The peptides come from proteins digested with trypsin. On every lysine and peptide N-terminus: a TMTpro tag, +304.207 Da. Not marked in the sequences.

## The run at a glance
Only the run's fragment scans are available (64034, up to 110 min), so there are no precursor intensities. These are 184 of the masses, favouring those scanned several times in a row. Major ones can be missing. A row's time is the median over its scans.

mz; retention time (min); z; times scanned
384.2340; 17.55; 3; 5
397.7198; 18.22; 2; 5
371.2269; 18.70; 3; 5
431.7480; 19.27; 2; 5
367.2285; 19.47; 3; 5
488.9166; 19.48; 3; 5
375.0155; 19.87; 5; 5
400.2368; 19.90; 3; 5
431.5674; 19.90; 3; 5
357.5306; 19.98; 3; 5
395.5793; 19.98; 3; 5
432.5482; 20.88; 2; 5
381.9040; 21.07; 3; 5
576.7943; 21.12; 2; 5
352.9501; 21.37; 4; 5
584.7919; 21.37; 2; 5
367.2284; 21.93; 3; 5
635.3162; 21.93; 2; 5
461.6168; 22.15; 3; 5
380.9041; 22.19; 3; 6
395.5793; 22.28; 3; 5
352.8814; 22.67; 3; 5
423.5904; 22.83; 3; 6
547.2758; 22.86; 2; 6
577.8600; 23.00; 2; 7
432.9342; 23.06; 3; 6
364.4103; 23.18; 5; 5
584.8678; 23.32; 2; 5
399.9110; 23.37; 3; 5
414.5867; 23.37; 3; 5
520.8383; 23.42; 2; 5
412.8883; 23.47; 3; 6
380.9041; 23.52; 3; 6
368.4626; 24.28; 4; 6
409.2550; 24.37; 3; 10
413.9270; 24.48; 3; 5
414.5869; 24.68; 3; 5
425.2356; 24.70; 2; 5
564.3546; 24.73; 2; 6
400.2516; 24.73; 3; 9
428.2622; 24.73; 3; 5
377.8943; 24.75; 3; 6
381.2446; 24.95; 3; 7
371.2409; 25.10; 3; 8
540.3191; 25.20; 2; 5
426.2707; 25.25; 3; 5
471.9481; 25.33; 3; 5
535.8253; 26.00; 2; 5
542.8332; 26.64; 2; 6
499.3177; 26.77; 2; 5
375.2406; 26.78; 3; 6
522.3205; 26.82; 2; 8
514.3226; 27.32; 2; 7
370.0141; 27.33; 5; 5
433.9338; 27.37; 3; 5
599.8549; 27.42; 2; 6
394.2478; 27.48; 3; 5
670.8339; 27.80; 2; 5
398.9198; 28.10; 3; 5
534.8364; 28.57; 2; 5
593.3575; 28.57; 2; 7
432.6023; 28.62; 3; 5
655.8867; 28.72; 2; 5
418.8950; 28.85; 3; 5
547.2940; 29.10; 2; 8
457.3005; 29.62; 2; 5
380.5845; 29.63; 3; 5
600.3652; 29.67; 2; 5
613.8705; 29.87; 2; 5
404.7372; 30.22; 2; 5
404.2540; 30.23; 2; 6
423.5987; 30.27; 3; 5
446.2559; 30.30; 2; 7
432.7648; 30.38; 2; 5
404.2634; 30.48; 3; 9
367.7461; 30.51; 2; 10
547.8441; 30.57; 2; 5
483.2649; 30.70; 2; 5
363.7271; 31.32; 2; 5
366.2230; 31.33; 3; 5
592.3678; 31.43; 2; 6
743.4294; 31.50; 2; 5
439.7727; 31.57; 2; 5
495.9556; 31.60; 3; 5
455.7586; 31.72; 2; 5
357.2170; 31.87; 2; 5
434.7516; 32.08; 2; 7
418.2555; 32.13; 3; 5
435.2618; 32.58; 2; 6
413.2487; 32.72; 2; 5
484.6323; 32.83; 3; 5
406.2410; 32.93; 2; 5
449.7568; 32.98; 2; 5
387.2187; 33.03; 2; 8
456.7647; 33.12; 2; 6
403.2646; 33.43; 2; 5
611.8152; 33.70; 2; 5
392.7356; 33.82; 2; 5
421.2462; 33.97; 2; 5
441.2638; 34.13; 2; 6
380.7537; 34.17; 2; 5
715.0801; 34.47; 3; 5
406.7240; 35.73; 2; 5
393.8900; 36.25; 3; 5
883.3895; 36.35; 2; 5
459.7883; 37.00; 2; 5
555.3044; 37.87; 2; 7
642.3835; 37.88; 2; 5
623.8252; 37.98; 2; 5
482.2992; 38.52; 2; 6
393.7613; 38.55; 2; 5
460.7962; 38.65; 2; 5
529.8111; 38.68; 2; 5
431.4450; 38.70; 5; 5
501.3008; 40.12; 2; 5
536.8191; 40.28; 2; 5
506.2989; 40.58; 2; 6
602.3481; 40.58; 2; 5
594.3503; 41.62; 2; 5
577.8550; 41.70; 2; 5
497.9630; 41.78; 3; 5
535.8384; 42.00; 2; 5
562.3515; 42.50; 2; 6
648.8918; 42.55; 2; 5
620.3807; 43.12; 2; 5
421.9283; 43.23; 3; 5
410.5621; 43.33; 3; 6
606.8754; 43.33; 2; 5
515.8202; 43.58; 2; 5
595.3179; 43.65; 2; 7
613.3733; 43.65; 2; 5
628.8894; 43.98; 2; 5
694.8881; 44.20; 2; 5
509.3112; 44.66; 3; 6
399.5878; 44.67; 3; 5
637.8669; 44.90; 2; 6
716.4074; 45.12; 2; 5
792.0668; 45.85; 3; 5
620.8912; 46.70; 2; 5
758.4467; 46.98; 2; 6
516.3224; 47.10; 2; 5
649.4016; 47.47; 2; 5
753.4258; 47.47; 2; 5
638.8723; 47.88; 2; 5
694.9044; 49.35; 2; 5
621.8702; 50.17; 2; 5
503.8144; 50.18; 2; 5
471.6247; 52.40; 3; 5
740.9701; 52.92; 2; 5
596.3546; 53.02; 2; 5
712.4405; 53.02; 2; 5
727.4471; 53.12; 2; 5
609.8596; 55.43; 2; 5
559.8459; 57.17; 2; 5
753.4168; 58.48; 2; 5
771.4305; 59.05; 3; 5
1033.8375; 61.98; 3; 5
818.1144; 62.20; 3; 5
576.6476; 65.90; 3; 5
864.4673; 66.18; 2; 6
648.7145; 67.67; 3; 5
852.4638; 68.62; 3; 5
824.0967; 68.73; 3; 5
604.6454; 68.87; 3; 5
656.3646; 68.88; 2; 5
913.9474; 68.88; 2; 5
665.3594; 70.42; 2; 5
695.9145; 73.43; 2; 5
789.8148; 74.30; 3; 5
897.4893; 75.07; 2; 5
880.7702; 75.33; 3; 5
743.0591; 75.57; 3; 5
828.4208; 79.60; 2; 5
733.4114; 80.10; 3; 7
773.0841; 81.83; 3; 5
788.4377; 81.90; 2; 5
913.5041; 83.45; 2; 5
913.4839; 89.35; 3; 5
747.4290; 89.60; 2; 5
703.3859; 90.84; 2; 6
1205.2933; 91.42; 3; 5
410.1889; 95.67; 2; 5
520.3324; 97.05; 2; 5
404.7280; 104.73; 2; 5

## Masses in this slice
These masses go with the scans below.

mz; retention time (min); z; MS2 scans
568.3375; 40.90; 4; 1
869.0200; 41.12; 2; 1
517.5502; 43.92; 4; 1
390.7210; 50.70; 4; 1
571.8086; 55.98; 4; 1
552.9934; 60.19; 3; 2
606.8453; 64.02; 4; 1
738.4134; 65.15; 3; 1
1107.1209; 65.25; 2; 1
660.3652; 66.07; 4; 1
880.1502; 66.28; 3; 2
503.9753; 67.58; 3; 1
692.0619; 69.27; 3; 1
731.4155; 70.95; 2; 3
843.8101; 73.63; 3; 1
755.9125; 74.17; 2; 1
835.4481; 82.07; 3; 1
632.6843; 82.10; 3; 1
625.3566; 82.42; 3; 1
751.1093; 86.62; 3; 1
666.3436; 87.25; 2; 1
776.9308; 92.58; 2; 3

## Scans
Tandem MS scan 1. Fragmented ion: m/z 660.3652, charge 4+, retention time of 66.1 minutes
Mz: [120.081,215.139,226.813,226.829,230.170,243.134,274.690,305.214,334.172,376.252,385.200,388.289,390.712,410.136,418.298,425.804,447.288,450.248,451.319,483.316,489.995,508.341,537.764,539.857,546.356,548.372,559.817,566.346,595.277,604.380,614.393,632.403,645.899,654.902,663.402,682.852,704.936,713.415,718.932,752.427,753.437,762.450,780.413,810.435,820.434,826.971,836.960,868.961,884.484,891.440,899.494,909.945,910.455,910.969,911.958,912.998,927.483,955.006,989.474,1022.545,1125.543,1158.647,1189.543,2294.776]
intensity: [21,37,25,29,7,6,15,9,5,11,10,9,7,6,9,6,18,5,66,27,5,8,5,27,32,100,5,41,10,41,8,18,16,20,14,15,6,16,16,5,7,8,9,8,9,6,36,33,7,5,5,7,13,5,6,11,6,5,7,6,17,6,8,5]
Assignments: imm. F (120.081); intact tag (305.214); b(1)+ (418.298); b(2)++ (425.804); y(1)+ (451.319); b(3)++ (483.316); b(4)++ (539.857); y(2)+ (566.346); b(5)++ (604.380); b(6)-H2O++ (645.899); b(6)++ (654.902); y(3)+ (713.415); b(7)++ (718.932); b(8)-H2O++ (753.437); b(8)++ (762.450); b(9)++ (826.971); b(10)++ (884.484); b(11)++ (912.998); b(12)-NH3++ (955.006)
Plausible peptides:
- LKDLETQSQ[+0.9840]DGTFDK: 98%

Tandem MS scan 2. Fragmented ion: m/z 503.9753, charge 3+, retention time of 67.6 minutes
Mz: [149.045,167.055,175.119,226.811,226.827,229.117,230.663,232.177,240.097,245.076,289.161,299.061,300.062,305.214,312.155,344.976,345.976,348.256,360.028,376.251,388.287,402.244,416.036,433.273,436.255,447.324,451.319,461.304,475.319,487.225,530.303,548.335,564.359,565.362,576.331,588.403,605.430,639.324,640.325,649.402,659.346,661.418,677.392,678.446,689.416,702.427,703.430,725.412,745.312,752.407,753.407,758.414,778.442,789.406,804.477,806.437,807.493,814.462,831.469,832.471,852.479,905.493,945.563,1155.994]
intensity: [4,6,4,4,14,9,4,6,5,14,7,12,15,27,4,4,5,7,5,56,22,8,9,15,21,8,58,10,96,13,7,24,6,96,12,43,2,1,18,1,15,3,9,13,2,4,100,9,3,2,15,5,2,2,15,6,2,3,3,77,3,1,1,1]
Assignments: int(LD) (229.117); int(DE) (245.076); intact tag (305.214); a(1)+ (348.256); b(1)+ (376.251); a(2)+ (447.324); y(1)+ (451.319); b(2)+ (475.319); y(2)-NH3+ (548.335); y(2)+ (565.362); b(3)+ (588.403); y(3)-NH3+ (661.418); y(3)+ (678.446); b(4)+ (703.430); a(5)+ (804.477); y(4)+ (807.493); b(5)-H2O+ (814.462); b(5)+ (832.471); y(5)-NH3+ (905.493); b(6)+ (945.563)
Plausible peptides:
- AVLDELNK: 99%
Another precursor seems to contribute: YDGLVEQLGGR, charge 3, m/z 504.28; its peaks: y(1)+ (175.119); y(3)+ (289.161); y(4)+ (402.244); y(5)+ (530.303); b(3)+ (640.325); y(6)+ (659.346); b(4)+ (753.407); y(7)+ (758.414); b(5)+ (852.479)

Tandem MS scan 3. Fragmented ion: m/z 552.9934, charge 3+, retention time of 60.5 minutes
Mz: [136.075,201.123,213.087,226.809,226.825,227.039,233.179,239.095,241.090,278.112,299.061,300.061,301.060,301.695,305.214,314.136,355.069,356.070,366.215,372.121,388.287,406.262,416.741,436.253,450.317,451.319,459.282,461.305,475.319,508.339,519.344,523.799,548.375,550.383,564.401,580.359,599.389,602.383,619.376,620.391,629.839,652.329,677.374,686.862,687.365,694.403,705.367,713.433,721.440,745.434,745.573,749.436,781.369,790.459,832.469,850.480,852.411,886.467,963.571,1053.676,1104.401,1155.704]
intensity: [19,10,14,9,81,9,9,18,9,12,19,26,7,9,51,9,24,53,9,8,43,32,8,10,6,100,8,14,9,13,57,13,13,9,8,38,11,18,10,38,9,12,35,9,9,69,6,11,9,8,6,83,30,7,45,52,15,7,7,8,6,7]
Assignments: intact tag (305.214); b(1)+ (406.262); y(1)+ (451.319); b(2)+ (519.344); y(2)+ (580.359); b(3)-H2O+ (602.383); b(3)+ (620.391); y(3)-NH3+ (677.374); y(3)+ (694.403); a(4)+ (721.440); b(4)+ (749.436); y(4)-NH3+ (790.459); b(5)-H2O+ (832.469); b(5)+ (850.480); b(6)+ (963.571)
Plausible peptides:
- TLTQ[+0.9840]TLNEK: 99%

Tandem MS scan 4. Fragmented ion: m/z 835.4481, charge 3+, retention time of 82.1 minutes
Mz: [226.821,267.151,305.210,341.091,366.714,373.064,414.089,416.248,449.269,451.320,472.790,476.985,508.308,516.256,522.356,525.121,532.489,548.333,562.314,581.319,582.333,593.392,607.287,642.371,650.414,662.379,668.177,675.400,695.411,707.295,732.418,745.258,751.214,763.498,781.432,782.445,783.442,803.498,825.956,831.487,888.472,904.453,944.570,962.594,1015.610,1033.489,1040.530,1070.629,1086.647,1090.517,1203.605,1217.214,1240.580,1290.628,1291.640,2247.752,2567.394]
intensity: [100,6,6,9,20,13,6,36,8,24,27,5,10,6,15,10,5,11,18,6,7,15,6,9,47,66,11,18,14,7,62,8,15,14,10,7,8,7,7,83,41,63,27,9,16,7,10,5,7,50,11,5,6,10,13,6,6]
Assignments: b(3)+ (562.314); b(4)+ (675.400); b(5)+ (732.418); a(6)+ (803.498); b(6)+ (831.487); y(8)+ (904.453); b(7)+ (944.570); b(8)+ (1015.610); y(9)+ (1033.489); b(9)+ (1086.647); y(10)+ (1090.517); y(11)+ (1203.605); y(12)+ (1290.628); y(12)+ iso1 (1291.640)
Plausible peptides:
- GEAIGVIAAQSIGEPGTQ[+0.9840]LTMR: 90%

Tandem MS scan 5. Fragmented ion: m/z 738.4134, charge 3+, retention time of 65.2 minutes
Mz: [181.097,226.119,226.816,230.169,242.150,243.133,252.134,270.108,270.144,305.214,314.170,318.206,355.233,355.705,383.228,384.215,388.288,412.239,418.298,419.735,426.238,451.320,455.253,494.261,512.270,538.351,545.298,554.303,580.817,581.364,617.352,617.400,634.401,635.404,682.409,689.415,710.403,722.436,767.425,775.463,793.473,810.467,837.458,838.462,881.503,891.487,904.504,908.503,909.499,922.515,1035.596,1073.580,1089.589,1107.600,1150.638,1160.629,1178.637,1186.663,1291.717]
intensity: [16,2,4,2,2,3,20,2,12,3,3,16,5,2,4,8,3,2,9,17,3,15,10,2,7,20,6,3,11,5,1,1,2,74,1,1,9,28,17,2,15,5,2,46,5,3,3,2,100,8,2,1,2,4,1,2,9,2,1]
Assignments: int(IE) (243.133); int(APT-H2O) (252.134); int(APT) (270.144); intact tag (305.214); int(AIE) (314.170); y(3)++ (318.206); int(PTAI) (383.228); b(1)+ (418.298); y(1)+ (451.320); int(PTAIE) (512.270); y(2)+ (538.351); b(2)+ (581.364); y(3)+ (635.404); a(3)+ (682.409); b(3)+ (710.403); y(4)+ (722.436); b(4)+ (767.425); y(5)-H2O+ (775.463); y(5)+ (793.473); a(5)+ (810.467); b(5)+ (838.462); a(6)+ (881.503); b(6)-H2O+ (891.487); y(6)-H2O+ (904.504); b(6)+ (909.499); y(6)+ (922.515); y(7)+ (1035.596); b(8)-H2O+ (1089.589); b(8)+ (1107.600); a(9)+ (1150.638); b(9)-H2O+ (1160.629); b(9)+ (1178.637); b(10)+ (1291.717)
Plausible peptides:
- LYEGAAPTAIEASPSK: 99%

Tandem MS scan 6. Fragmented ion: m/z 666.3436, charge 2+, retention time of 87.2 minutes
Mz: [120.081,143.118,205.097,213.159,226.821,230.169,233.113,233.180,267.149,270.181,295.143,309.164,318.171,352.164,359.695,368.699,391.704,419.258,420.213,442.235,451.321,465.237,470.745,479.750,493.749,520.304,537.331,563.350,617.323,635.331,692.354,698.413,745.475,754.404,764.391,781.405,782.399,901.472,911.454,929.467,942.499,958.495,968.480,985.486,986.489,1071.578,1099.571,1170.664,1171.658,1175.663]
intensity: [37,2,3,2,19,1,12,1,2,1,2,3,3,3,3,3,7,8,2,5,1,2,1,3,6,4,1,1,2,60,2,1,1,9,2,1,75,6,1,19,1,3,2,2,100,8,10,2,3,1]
Assignments: imm. F (120.081); int(FG) (205.097); int(LV) (213.159); y(2)+ (233.113); int(FF-CO) (267.149); int(GLV) (270.181); int(FF) (295.143); int(FFG) (352.164); b(1)+ (419.258); b(2)+ (520.304); b(3)-H2O+ (617.323); b(3)+ (635.331); a(4)+ (754.404); b(4)-H2O+ (764.391); b(4)+ (782.399); a(5)+ (901.472); b(5)-H2O+ (911.454); b(5)+ (929.467); a(6)+ (958.495); b(6)-H2O+ (968.480); b(6)+ (986.489); a(7)+ (1071.578); b(7)+ (1099.571)
Plausible peptides:
- NTDFFGLVD: 99%

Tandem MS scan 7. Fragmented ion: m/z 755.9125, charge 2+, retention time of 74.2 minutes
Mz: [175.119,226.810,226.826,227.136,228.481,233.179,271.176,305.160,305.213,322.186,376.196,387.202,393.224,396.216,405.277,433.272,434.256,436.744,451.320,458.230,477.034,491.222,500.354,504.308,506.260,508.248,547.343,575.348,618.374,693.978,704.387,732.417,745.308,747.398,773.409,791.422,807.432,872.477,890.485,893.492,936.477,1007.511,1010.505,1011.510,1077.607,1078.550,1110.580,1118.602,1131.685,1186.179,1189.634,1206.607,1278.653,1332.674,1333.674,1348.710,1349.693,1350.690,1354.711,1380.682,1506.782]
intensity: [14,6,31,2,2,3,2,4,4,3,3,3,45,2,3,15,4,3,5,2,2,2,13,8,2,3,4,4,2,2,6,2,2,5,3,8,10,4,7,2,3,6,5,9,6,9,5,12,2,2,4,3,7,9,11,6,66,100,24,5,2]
Assignments: y(1)+ (175.119); y(2)-NH3+ (305.160); intact tag (305.213); y(2)+ (322.186); y(3)-NH3+ (376.196); y(3)+ (393.224); a(1)+ (405.277); b(1)+ (433.272); y(4)-NH3+ (491.222); b(2)+ (504.308); y(4)+ (508.248); b(3)+ (575.348); b(4)+ (704.387); prec-NH3++ (747.398); b(5)-H2O+ (773.409); b(5)+ (791.422); y(7)+ (807.432); b(6)-H2O+ (872.477); b(6)+ (890.485); y(8)+ (936.477); y(9)+ (1007.511); y(10)+ (1078.550); b(8)+ (1118.602); b(9)+ (1189.634)
Plausible peptides:
- QAAESVIDAFR: 99%
Another precursor seems to contribute: ELANYDVILR, charge 2, m/z 755.43; its peaks: y(4)+ (500.354); b(2)+ (547.343); b(3)+ (618.374); b(4)+ (732.417); b(6)+ (1010.505)

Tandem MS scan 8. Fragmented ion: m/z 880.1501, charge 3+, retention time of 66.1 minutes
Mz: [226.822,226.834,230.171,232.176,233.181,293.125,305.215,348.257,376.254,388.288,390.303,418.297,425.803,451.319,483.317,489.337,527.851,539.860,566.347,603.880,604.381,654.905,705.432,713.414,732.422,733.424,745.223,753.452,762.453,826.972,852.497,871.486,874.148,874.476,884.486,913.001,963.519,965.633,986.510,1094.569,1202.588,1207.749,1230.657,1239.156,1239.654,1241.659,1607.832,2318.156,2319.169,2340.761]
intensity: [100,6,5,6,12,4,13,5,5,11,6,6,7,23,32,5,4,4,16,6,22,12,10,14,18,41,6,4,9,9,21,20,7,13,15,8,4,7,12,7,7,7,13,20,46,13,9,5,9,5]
The same neutral mass as scan 1, at another charge and at about the same time. Shared peaks include that scan's b(6)++, b(8)++, b(9)++, b(10)++, b(11)++, y(1)+, y(2)+ and y(3)+.
Assignments: intact tag (305.215); a(1)+ (390.303); b(1)+ (418.297); b(2)++ (425.803); y(1)+ (451.319); b(3)++ (483.317); b(4)++ (539.860); y(2)+ (566.347); b(5)++ (604.381); b(6)++ (654.905); y(3)+ (713.414); b(8)-H2O++ (753.452); b(8)++ (762.453); b(9)++ (826.972); y(5)+ (871.486); prec-H2O+++ (874.148); prec-NH3+++ (874.476); b(10)++ (884.486); b(11)++ (913.001); b(12)++ (963.519); b(3)+ (965.633); y(6)+ (986.510); b(14)++ (1094.569); y(8)+ (1202.588); b(5)+ (1207.749)
Plausible peptides:
- LKDLETQSQ[+0.9840]DGTFDK: 98%

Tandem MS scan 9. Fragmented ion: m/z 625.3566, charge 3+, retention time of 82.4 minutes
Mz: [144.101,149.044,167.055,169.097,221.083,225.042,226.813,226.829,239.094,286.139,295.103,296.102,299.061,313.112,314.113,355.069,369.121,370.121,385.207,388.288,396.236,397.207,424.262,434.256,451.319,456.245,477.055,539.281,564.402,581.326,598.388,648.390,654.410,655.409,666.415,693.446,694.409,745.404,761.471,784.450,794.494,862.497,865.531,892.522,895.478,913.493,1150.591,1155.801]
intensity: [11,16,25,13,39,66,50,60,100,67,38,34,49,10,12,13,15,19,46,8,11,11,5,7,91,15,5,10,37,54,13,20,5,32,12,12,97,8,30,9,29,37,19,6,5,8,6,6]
Assignments: int(PAVE) (397.207); b(1)+ (434.256); y(1)+ (451.319); b(2)+ (581.326); y(2)+ (598.388); y(3)+ (655.409); a(3)+ (666.415); b(3)+ (694.409); y(4)+ (784.450); b(5)+ (862.497); y(5)-H2O+ (895.478); y(5)+ (913.493)
Plausible peptides:
- EFIPAVEEGFK: 99%

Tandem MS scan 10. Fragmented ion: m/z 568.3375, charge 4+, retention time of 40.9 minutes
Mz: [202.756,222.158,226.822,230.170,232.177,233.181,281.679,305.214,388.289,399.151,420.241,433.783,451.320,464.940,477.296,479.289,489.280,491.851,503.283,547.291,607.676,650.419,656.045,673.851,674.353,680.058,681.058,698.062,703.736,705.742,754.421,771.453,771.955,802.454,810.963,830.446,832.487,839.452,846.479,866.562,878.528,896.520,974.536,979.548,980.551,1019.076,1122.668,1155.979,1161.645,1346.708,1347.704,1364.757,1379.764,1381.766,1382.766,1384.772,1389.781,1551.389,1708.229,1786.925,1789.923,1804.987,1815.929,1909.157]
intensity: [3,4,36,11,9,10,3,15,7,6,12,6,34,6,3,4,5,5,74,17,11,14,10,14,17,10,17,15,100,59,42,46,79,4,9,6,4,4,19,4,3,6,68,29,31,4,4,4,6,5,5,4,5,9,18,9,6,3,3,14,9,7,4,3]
Assignments: y(2)-NH3++ (281.679); intact tag (305.214); int(PGED) (399.151); b(2)++ (433.783); y(1)+ (451.320); b(7)+++ (464.940); b(3)++ (477.296); b(8)+++ (503.283); y(3)+ (650.419); b(8)++ (754.421); b(9)-NH3++ (802.454); b(9)++ (810.963); b(10)++ (846.479); b(2)+ (866.562); y(5)+ (878.528); y(8)+ (1161.645)
Plausible peptides:
- KESRPGEDIAQK: 99%

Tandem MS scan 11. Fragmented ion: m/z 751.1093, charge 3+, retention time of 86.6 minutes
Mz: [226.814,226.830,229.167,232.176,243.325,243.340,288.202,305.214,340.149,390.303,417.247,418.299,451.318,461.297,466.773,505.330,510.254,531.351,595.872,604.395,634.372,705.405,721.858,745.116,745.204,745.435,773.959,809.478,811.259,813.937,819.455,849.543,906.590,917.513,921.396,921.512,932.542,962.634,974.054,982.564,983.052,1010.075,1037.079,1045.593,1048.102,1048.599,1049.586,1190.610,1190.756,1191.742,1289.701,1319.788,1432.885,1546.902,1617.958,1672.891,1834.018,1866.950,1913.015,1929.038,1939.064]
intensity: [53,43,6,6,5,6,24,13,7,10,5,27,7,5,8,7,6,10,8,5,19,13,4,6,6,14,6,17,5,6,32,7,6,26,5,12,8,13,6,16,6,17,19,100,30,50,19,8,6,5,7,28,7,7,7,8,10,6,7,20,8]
Assignments: y(2)+ (288.202); intact tag (305.214); a(1)+ (390.303); y(3)+ (417.247); b(1)+ (418.299); b(2)+ (505.330); y(6)++ (531.351); y(7)++ (595.872); b(3)+ (634.372); b(4)+ (705.405); prec-H2O+++ (745.116); prec-NH3+++ (745.435); y(10)++ (773.959); y(11)++ (809.478); b(5)+ (819.455); y(4)+ (849.543); y(13)++ (917.513); b(6)+ (932.542); y(5)+ (962.634); b(12)-NH3++ (974.054); b(12)++ (982.564); b(8)+ (1190.610); y(7)+ (1190.756); b(9)+ (1289.701); y(8)+ (1319.788); y(9)+ (1432.885); y(10)+ (1546.902); y(11)+ (1617.958); y(13)+ (1834.018)
Plausible peptides:
- ISEANIEEVIKEIR: 99%

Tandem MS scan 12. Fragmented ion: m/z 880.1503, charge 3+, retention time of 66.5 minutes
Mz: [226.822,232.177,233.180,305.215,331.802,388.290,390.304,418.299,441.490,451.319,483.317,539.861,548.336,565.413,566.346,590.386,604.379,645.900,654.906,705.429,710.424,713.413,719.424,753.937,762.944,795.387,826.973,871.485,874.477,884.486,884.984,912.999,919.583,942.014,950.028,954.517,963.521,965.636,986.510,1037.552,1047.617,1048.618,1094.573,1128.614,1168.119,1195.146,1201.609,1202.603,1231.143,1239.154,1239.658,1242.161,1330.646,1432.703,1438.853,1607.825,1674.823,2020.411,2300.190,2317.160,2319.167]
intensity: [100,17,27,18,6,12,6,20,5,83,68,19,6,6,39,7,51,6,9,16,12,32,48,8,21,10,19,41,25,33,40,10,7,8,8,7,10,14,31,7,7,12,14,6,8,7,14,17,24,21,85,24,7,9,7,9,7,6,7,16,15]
The same precursor as scan 8 and at about the same time. A modification may sit on another residue here, which would move the fragments between the two sites. Recurring here: scan 8's b(11)++, b(12)++, b(14)++, y(1)+, y(2)+, y(3)+, y(5)+ and y(6)+.
Assignments: intact tag (305.215); a(1)+ (390.304); b(1)+ (418.299); y(1)+ (451.319); b(3)++ (483.317); b(4)++ (539.861); y(2)-H2O+ (548.336); y(2)+ (566.346); b(5)++ (604.379); b(6)-H2O++ (645.900); b(6)++ (654.906); b(7)-H2O++ (710.424); y(3)+ (713.413); b(7)++ (719.424); b(8)-H2O++ (753.937); b(8)++ (762.944); b(9)++ (826.973); y(5)+ (871.485); prec-NH3+++ (874.477); b(10)++ (884.486); b(10)++ iso1 (884.984); b(11)++ (912.999); b(12)-H2O++ (954.517); b(12)++ (963.521); b(3)+ (965.636); y(6)+ (986.510); b(14)++ (1094.573); y(8)+ (1201.609); y(8)+ iso1 (1202.603); y(9)+ (1330.646)
Plausible peptides:
- LKDLETQ[+0.9840]SQDGTFDK: 99%

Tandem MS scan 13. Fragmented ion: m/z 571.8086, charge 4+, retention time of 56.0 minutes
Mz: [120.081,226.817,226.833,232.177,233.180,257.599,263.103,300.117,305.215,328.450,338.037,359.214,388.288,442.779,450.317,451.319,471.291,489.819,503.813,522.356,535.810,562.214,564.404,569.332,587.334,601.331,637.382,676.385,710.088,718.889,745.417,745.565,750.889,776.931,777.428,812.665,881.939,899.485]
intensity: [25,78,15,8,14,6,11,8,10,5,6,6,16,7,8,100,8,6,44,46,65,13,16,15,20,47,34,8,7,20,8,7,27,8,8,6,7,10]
Assignments: imm. F (120.081); int(DF) (263.103); int(PSD) (300.117); intact tag (305.215); b(2)++ (442.779); y(1)+ (451.319); b(3)++ (471.291); y(2)+ (522.356); b(4)++ (535.810); int(PSDFD) (562.214); b(5)++ (601.331); y(3)+ (637.382); b(8)++ (750.889); b(10)++ (881.939); y(5)+ (899.485)
Plausible peptides:
- M[+15.9949]KGEMPSDFDAK: 99%

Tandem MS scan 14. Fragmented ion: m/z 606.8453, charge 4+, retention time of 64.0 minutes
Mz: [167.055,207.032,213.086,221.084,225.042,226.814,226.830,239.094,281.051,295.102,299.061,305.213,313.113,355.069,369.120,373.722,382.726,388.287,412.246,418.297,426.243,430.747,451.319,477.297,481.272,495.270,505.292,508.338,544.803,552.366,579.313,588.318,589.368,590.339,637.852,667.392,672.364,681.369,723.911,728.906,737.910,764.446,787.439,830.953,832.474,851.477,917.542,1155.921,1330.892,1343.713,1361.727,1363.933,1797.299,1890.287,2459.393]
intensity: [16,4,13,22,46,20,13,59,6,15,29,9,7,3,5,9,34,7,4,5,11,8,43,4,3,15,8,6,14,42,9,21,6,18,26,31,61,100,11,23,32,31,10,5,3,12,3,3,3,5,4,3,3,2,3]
Assignments: int(PD) (213.086); intact tag (305.213); y(4)-H2O++ (373.722); y(4)++ (382.726); y(5)++ (426.243); b(5)++ (430.747); y(1)+ (451.319); b(6)++ (495.270); b(7)++ (544.803); y(2)+ (552.366); b(8)-H2O++ (579.313); b(8)++ (588.318); b(9)++ (637.852); y(3)+ (667.392); b(10)-H2O++ (672.364); b(10)++ (681.369); b(11)-H2O++ (728.906); b(11)++ (737.910); y(4)+ (764.446); b(12)++ (787.439); b(13)++ (830.953); y(5)+ (851.477); b(10)-H2O+ (1343.713); b(10)+ (1361.727)
Plausible peptides:
- NLRGDEVSVSLVSPDTK: 98%

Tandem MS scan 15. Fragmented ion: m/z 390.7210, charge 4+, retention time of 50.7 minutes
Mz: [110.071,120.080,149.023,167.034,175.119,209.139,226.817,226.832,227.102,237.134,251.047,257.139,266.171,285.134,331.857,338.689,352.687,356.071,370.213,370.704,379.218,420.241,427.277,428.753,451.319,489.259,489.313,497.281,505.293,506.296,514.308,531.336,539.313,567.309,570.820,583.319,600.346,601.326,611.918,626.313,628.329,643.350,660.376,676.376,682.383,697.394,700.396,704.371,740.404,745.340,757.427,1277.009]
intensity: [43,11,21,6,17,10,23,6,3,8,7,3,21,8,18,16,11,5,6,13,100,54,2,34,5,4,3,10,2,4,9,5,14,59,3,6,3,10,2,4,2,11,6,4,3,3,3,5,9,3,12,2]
Assignments: imm. H (110.071); imm. F (120.080); y(1)+ (175.119); int(HV-CO) (209.139); int(PE) (227.102); int(HV) (237.134); int(FH-CO) (257.139); y(4)++ (266.171); int(FH) (285.134); y(8)+++ (331.857); b(3)++ (352.687); y(6)-H2O++ (370.213); y(6)-NH3++ (370.704); y(6)++ (379.218); b(1)+ (420.241); y(3)-NH3+ (427.277); y(7)++ (428.753); y(8)++ (497.281); y(4)-NH3+ (514.308); y(4)+ (531.336); a(2)+ (539.313); b(2)+ (567.309); y(9)++ (570.820); int(PESLR) (583.319); y(5)-NH3+ (643.350); y(5)+ (660.376); a(3)+ (676.376); b(3)+ (704.371); y(6)-NH3+ (740.404); y(6)+ (757.427)
Plausible peptides:
- DFHVPESLRR: 99%

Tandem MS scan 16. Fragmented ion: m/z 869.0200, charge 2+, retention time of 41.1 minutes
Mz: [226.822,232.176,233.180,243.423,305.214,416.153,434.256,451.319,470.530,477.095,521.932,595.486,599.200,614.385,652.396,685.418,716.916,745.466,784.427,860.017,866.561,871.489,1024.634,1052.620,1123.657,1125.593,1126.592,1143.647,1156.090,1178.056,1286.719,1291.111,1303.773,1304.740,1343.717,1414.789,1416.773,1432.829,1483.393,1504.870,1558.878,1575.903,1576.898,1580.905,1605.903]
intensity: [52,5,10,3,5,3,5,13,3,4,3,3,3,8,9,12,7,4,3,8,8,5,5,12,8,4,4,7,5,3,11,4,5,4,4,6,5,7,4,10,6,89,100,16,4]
Assignments: intact tag (305.214); b(1)+ (434.256); y(1)+ (451.319); y(2)+ (614.385); y(6)++ (652.396); y(3)+ (685.418); prec-H2O++ (860.017); b(2)+ (866.561); y(5)+ (871.489); b(4)+ (1052.620); b(5)+ (1123.657); b(6)+ (1286.719); y(6)+ (1303.773)
Plausible peptides:
- EKGEAYK: 98%

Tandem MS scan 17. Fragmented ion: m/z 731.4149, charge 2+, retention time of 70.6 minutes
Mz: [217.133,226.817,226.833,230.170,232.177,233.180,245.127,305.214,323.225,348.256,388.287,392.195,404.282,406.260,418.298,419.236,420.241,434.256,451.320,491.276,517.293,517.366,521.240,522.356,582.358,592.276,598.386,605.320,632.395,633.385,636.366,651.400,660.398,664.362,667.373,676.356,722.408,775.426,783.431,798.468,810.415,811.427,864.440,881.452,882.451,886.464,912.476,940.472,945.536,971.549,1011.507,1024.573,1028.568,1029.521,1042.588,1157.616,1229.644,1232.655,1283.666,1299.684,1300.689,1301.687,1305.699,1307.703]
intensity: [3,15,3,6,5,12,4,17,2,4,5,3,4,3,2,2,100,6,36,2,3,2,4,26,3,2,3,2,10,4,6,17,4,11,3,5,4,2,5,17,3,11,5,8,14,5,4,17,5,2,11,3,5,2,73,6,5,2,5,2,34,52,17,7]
Assignments: int(PF-CO) (217.133); int(PF) (245.127); intact tag (305.214); int(PFF) (392.195); b(1)+ (420.241); y(1)+ (451.320); b(2)+ (517.293); int(PFFE) (521.240); y(2)+ (522.356); int(PFFEA) (592.276); y(3)-H2O+ (633.385); a(3)+ (636.366); y(3)+ (651.400); b(3)+ (664.362); prec-H2O++ (722.408); a(4)+ (783.431); y(4)+ (798.468); b(4)+ (811.427); a(5)+ (912.476); b(5)+ (940.472); y(5)+ (945.536); b(6)+ (1011.507); y(6)-H2O+ (1024.573); y(6)+ (1042.588)
Plausible peptides:
- DPFFEAK: 99%

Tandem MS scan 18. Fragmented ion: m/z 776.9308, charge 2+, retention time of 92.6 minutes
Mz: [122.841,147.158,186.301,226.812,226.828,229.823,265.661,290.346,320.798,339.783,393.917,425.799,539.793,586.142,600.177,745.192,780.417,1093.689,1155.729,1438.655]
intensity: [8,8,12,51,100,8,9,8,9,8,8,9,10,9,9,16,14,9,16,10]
Assignments: no ion series assigned
Plausible peptides: no peptide assigned

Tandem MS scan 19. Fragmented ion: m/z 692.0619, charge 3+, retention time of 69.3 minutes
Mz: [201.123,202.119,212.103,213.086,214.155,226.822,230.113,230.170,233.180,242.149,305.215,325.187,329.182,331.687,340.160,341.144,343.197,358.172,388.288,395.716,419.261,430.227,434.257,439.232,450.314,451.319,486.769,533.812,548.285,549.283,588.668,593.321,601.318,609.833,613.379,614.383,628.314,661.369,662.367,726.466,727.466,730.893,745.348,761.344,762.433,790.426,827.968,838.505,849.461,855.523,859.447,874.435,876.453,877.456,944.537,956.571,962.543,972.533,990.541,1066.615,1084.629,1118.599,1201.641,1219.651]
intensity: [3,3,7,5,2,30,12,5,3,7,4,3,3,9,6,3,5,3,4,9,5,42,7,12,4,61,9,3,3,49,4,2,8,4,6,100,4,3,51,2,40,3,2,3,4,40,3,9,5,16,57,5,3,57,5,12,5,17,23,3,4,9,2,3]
Assignments: int(SI) (201.123); int(QT-CO) (202.119); int(QT-H2O) (212.103); int(IQ-CO) (214.155); int(QT) (230.113); int(IQ) (242.149); intact tag (305.215); int(IQT-H2O) (325.187); int(IQS) (329.182); int(QTQ-H2O) (340.160); int(IQT) (343.197); int(QTQ) (358.172); int(SIQT) (430.227); b(1)+ (434.257); y(1)+ (451.319); y(6)-H2O++ (533.812); b(2)+ (549.283); y(2)+ (614.383); b(3)+ (662.367); y(3)+ (727.466); a(4)+ (762.433); b(4)+ (790.426); y(4)-NH3+ (838.505); a(5)+ (849.461); y(4)+ (855.523); b(5)-H2O+ (859.447); b(5)+ (877.456); y(5)+ (956.571); a(6)+ (962.543); b(6)-H2O+ (972.533); b(6)+ (990.541); y(6)-H2O+ (1066.615); y(6)+ (1084.629); b(7)+ (1118.599); b(8)-H2O+ (1201.641); b(8)+ (1219.651)
Plausible peptides:
- EDIQSIQTQLYK: 99%

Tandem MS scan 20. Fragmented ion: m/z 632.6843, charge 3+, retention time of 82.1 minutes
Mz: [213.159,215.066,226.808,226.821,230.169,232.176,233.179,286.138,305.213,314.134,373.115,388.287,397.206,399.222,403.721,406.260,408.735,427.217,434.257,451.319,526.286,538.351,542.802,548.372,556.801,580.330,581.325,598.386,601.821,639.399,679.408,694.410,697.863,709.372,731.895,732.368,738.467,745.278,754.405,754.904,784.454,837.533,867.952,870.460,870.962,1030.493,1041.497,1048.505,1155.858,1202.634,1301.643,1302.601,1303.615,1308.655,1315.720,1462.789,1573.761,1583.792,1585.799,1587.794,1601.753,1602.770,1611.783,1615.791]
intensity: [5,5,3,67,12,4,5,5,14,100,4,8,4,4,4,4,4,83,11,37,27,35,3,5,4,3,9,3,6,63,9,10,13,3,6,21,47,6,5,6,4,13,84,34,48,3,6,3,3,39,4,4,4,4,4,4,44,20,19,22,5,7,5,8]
Assignments: intact tag (305.213); a(1)+ (406.260); b(1)+ (434.257); y(1)+ (451.319); b(2)+ (581.325); y(2)+ (598.386); y(8)++ (601.821); b(3)+ (694.410); y(10)++ (731.895); y(4)+ (784.454); y(8)+ (1202.634); y(9)+ (1315.720); y(10)+ (1462.789)
Plausible peptides:
- EFIPAVEEGFK, carrying a sodium ion in place of a proton (+21.982 Da) at an undetermined site: 35%
- none of these: 65%

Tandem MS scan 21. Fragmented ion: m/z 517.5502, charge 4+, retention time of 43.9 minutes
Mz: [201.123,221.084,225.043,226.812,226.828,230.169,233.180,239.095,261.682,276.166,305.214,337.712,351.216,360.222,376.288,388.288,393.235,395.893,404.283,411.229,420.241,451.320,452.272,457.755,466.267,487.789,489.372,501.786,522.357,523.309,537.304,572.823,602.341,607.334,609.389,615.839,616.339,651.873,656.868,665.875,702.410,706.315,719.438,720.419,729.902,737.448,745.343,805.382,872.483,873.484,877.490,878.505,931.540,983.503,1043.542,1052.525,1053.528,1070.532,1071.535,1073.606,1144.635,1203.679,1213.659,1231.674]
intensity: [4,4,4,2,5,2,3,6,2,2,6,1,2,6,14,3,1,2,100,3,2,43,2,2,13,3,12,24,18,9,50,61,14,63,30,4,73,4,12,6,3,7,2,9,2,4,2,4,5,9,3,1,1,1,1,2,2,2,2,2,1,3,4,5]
Assignments: y(2)++ (261.682); intact tag (305.214); y(4)-H2O++ (360.222); b(4)-NH3++ (393.235); y(1)+ (451.320); b(5)-NH3++ (457.755); b(5)++ (466.267); b(6)++ (501.786); y(2)+ (522.357); b(7)++ (537.304); b(8)++ (572.823); b(9)-H2O++ (607.334); y(3)+ (609.389); b(9)++ (616.339); b(10)-H2O++ (656.868); b(10)++ (665.875); y(4)-H2O+ (719.438); y(4)-NH3+ (720.419); b(11)++ (729.902); y(4)+ (737.448); b(7)+ (1073.606); b(8)+ (1144.635); a(9)+ (1203.679); b(9)-H2O+ (1213.659); b(9)+ (1231.674)
Plausible peptides:
- RLNNEAAASVQSAK: 99%

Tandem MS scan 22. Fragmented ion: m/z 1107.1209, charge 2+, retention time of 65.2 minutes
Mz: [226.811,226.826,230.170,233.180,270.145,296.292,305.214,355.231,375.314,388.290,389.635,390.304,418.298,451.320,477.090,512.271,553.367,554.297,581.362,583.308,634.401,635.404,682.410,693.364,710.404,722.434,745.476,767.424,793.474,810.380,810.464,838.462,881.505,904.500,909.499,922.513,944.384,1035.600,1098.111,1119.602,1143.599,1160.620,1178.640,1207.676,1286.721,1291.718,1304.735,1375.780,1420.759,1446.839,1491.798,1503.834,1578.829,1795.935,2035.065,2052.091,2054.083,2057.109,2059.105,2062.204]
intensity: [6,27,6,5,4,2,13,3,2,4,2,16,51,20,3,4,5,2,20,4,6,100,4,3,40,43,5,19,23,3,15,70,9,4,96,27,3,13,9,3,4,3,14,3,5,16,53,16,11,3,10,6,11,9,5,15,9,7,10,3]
The same neutral mass as scan 5, at another charge and at about the same time. Recurring here: that scan's b(9)+, b(10)+, y(1)+, y(3)+, y(4)+, y(5)+, y(6)+ and y(7)+.
Assignments: int(APT) (270.145); intact tag (305.214); a(1)+ (390.304); b(1)+ (418.298); y(1)+ (451.320); int(PTAIE) (512.271); a(2)+ (553.367); b(2)+ (581.362); int(PTAIEA) (583.308); y(3)+ (635.404); a(3)+ (682.410); b(3)+ (710.404); y(4)+ (722.434); b(4)+ (767.424); y(5)+ (793.474); a(5)+ (810.464); b(5)+ (838.462); a(6)+ (881.505); y(6)-H2O+ (904.500); b(6)+ (909.499); y(6)+ (922.513); y(7)+ (1035.600); prec-H2O++ (1098.111); b(9)-H2O+ (1160.620); b(9)+ (1178.640); y(9)+ (1207.676); y(10)-H2O+ (1286.721); b(10)+ (1291.718); y(10)+ (1304.735); y(11)+ (1375.780); b(11)+ (1420.759); b(12)+ (1491.798); y(13)+ (1503.834); b(13)+ (1578.829); y(15)+ (1795.935)
Plausible peptides:
- LYEGAAPTAIEASPSK: 99%

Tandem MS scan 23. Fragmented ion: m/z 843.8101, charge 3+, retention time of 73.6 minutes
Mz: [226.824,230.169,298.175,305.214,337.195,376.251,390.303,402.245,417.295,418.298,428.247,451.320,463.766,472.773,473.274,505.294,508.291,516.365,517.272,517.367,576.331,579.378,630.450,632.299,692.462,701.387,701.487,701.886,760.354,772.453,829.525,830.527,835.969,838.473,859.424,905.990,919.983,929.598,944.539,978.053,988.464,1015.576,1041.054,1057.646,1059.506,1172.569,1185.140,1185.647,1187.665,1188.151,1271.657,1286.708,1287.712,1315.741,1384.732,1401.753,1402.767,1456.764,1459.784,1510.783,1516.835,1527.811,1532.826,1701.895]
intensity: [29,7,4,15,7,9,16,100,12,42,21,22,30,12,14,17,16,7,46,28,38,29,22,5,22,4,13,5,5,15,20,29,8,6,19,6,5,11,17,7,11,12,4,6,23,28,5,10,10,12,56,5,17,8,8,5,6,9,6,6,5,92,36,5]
Assignments: int(PVT) (298.175); intact tag (305.214); b(1)+ (376.251); y(1)+ (451.320); y(5)++ (472.773); y(5)++ iso1 (473.274); b(2)+ (505.294); b(3)+ (576.331); y(2)+ (579.378); y(3)+ (692.462); y(10)++ (701.387); y(10)++ iso1 (701.886); b(5)+ (772.453); y(4)+ (829.525); b(7)+ (944.539); b(8)+ (1015.576); y(10)-NH3+ (1384.732); y(10)+ (1401.753); y(10)+ iso1 (1402.767)
Plausible peptides:
- AEAPVTAALSGAEIDHLQK: 99%

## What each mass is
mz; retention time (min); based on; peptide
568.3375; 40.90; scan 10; KESRPGEDIAQK
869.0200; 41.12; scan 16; EKGEAYK
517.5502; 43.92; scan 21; RLNNEAAASVQSAK
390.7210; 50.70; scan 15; DFHVPESLRR
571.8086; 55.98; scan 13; M[+15.9949]KGEMPSDFDAK
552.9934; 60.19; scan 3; TLTQ[+0.9840]TLNEK
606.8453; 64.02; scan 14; NLRGDEVSVSLVSPDTK
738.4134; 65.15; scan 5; LYEGAAPTAIEASPSK
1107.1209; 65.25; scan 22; LYEGAAPTAIEASPSK
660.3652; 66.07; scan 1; LKDLETQSQ[+0.9840]DGTFDK
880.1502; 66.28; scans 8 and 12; LKDLETQ[+0.9840]SQDGTFDK
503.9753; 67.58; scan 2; AVLDELNK
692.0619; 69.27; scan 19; EDIQSIQTQLYK
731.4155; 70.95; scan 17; DPFFEAK
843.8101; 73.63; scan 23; AEAPVTAALSGAEIDHLQK
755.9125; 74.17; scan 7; QAAESVIDAFR
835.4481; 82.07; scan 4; GEAIGVIAAQSIGEPGTQ[+0.9840]LTMR
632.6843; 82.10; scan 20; EFIPAVEEGFK + a sodium ion in place of a proton (+21.982 Da) (site open) (only a guess)
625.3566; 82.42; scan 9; EFIPAVEEGFK
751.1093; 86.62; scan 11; ISEANIEEVIKEIR
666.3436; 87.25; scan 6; NTDFFGLVD
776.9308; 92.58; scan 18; not assigned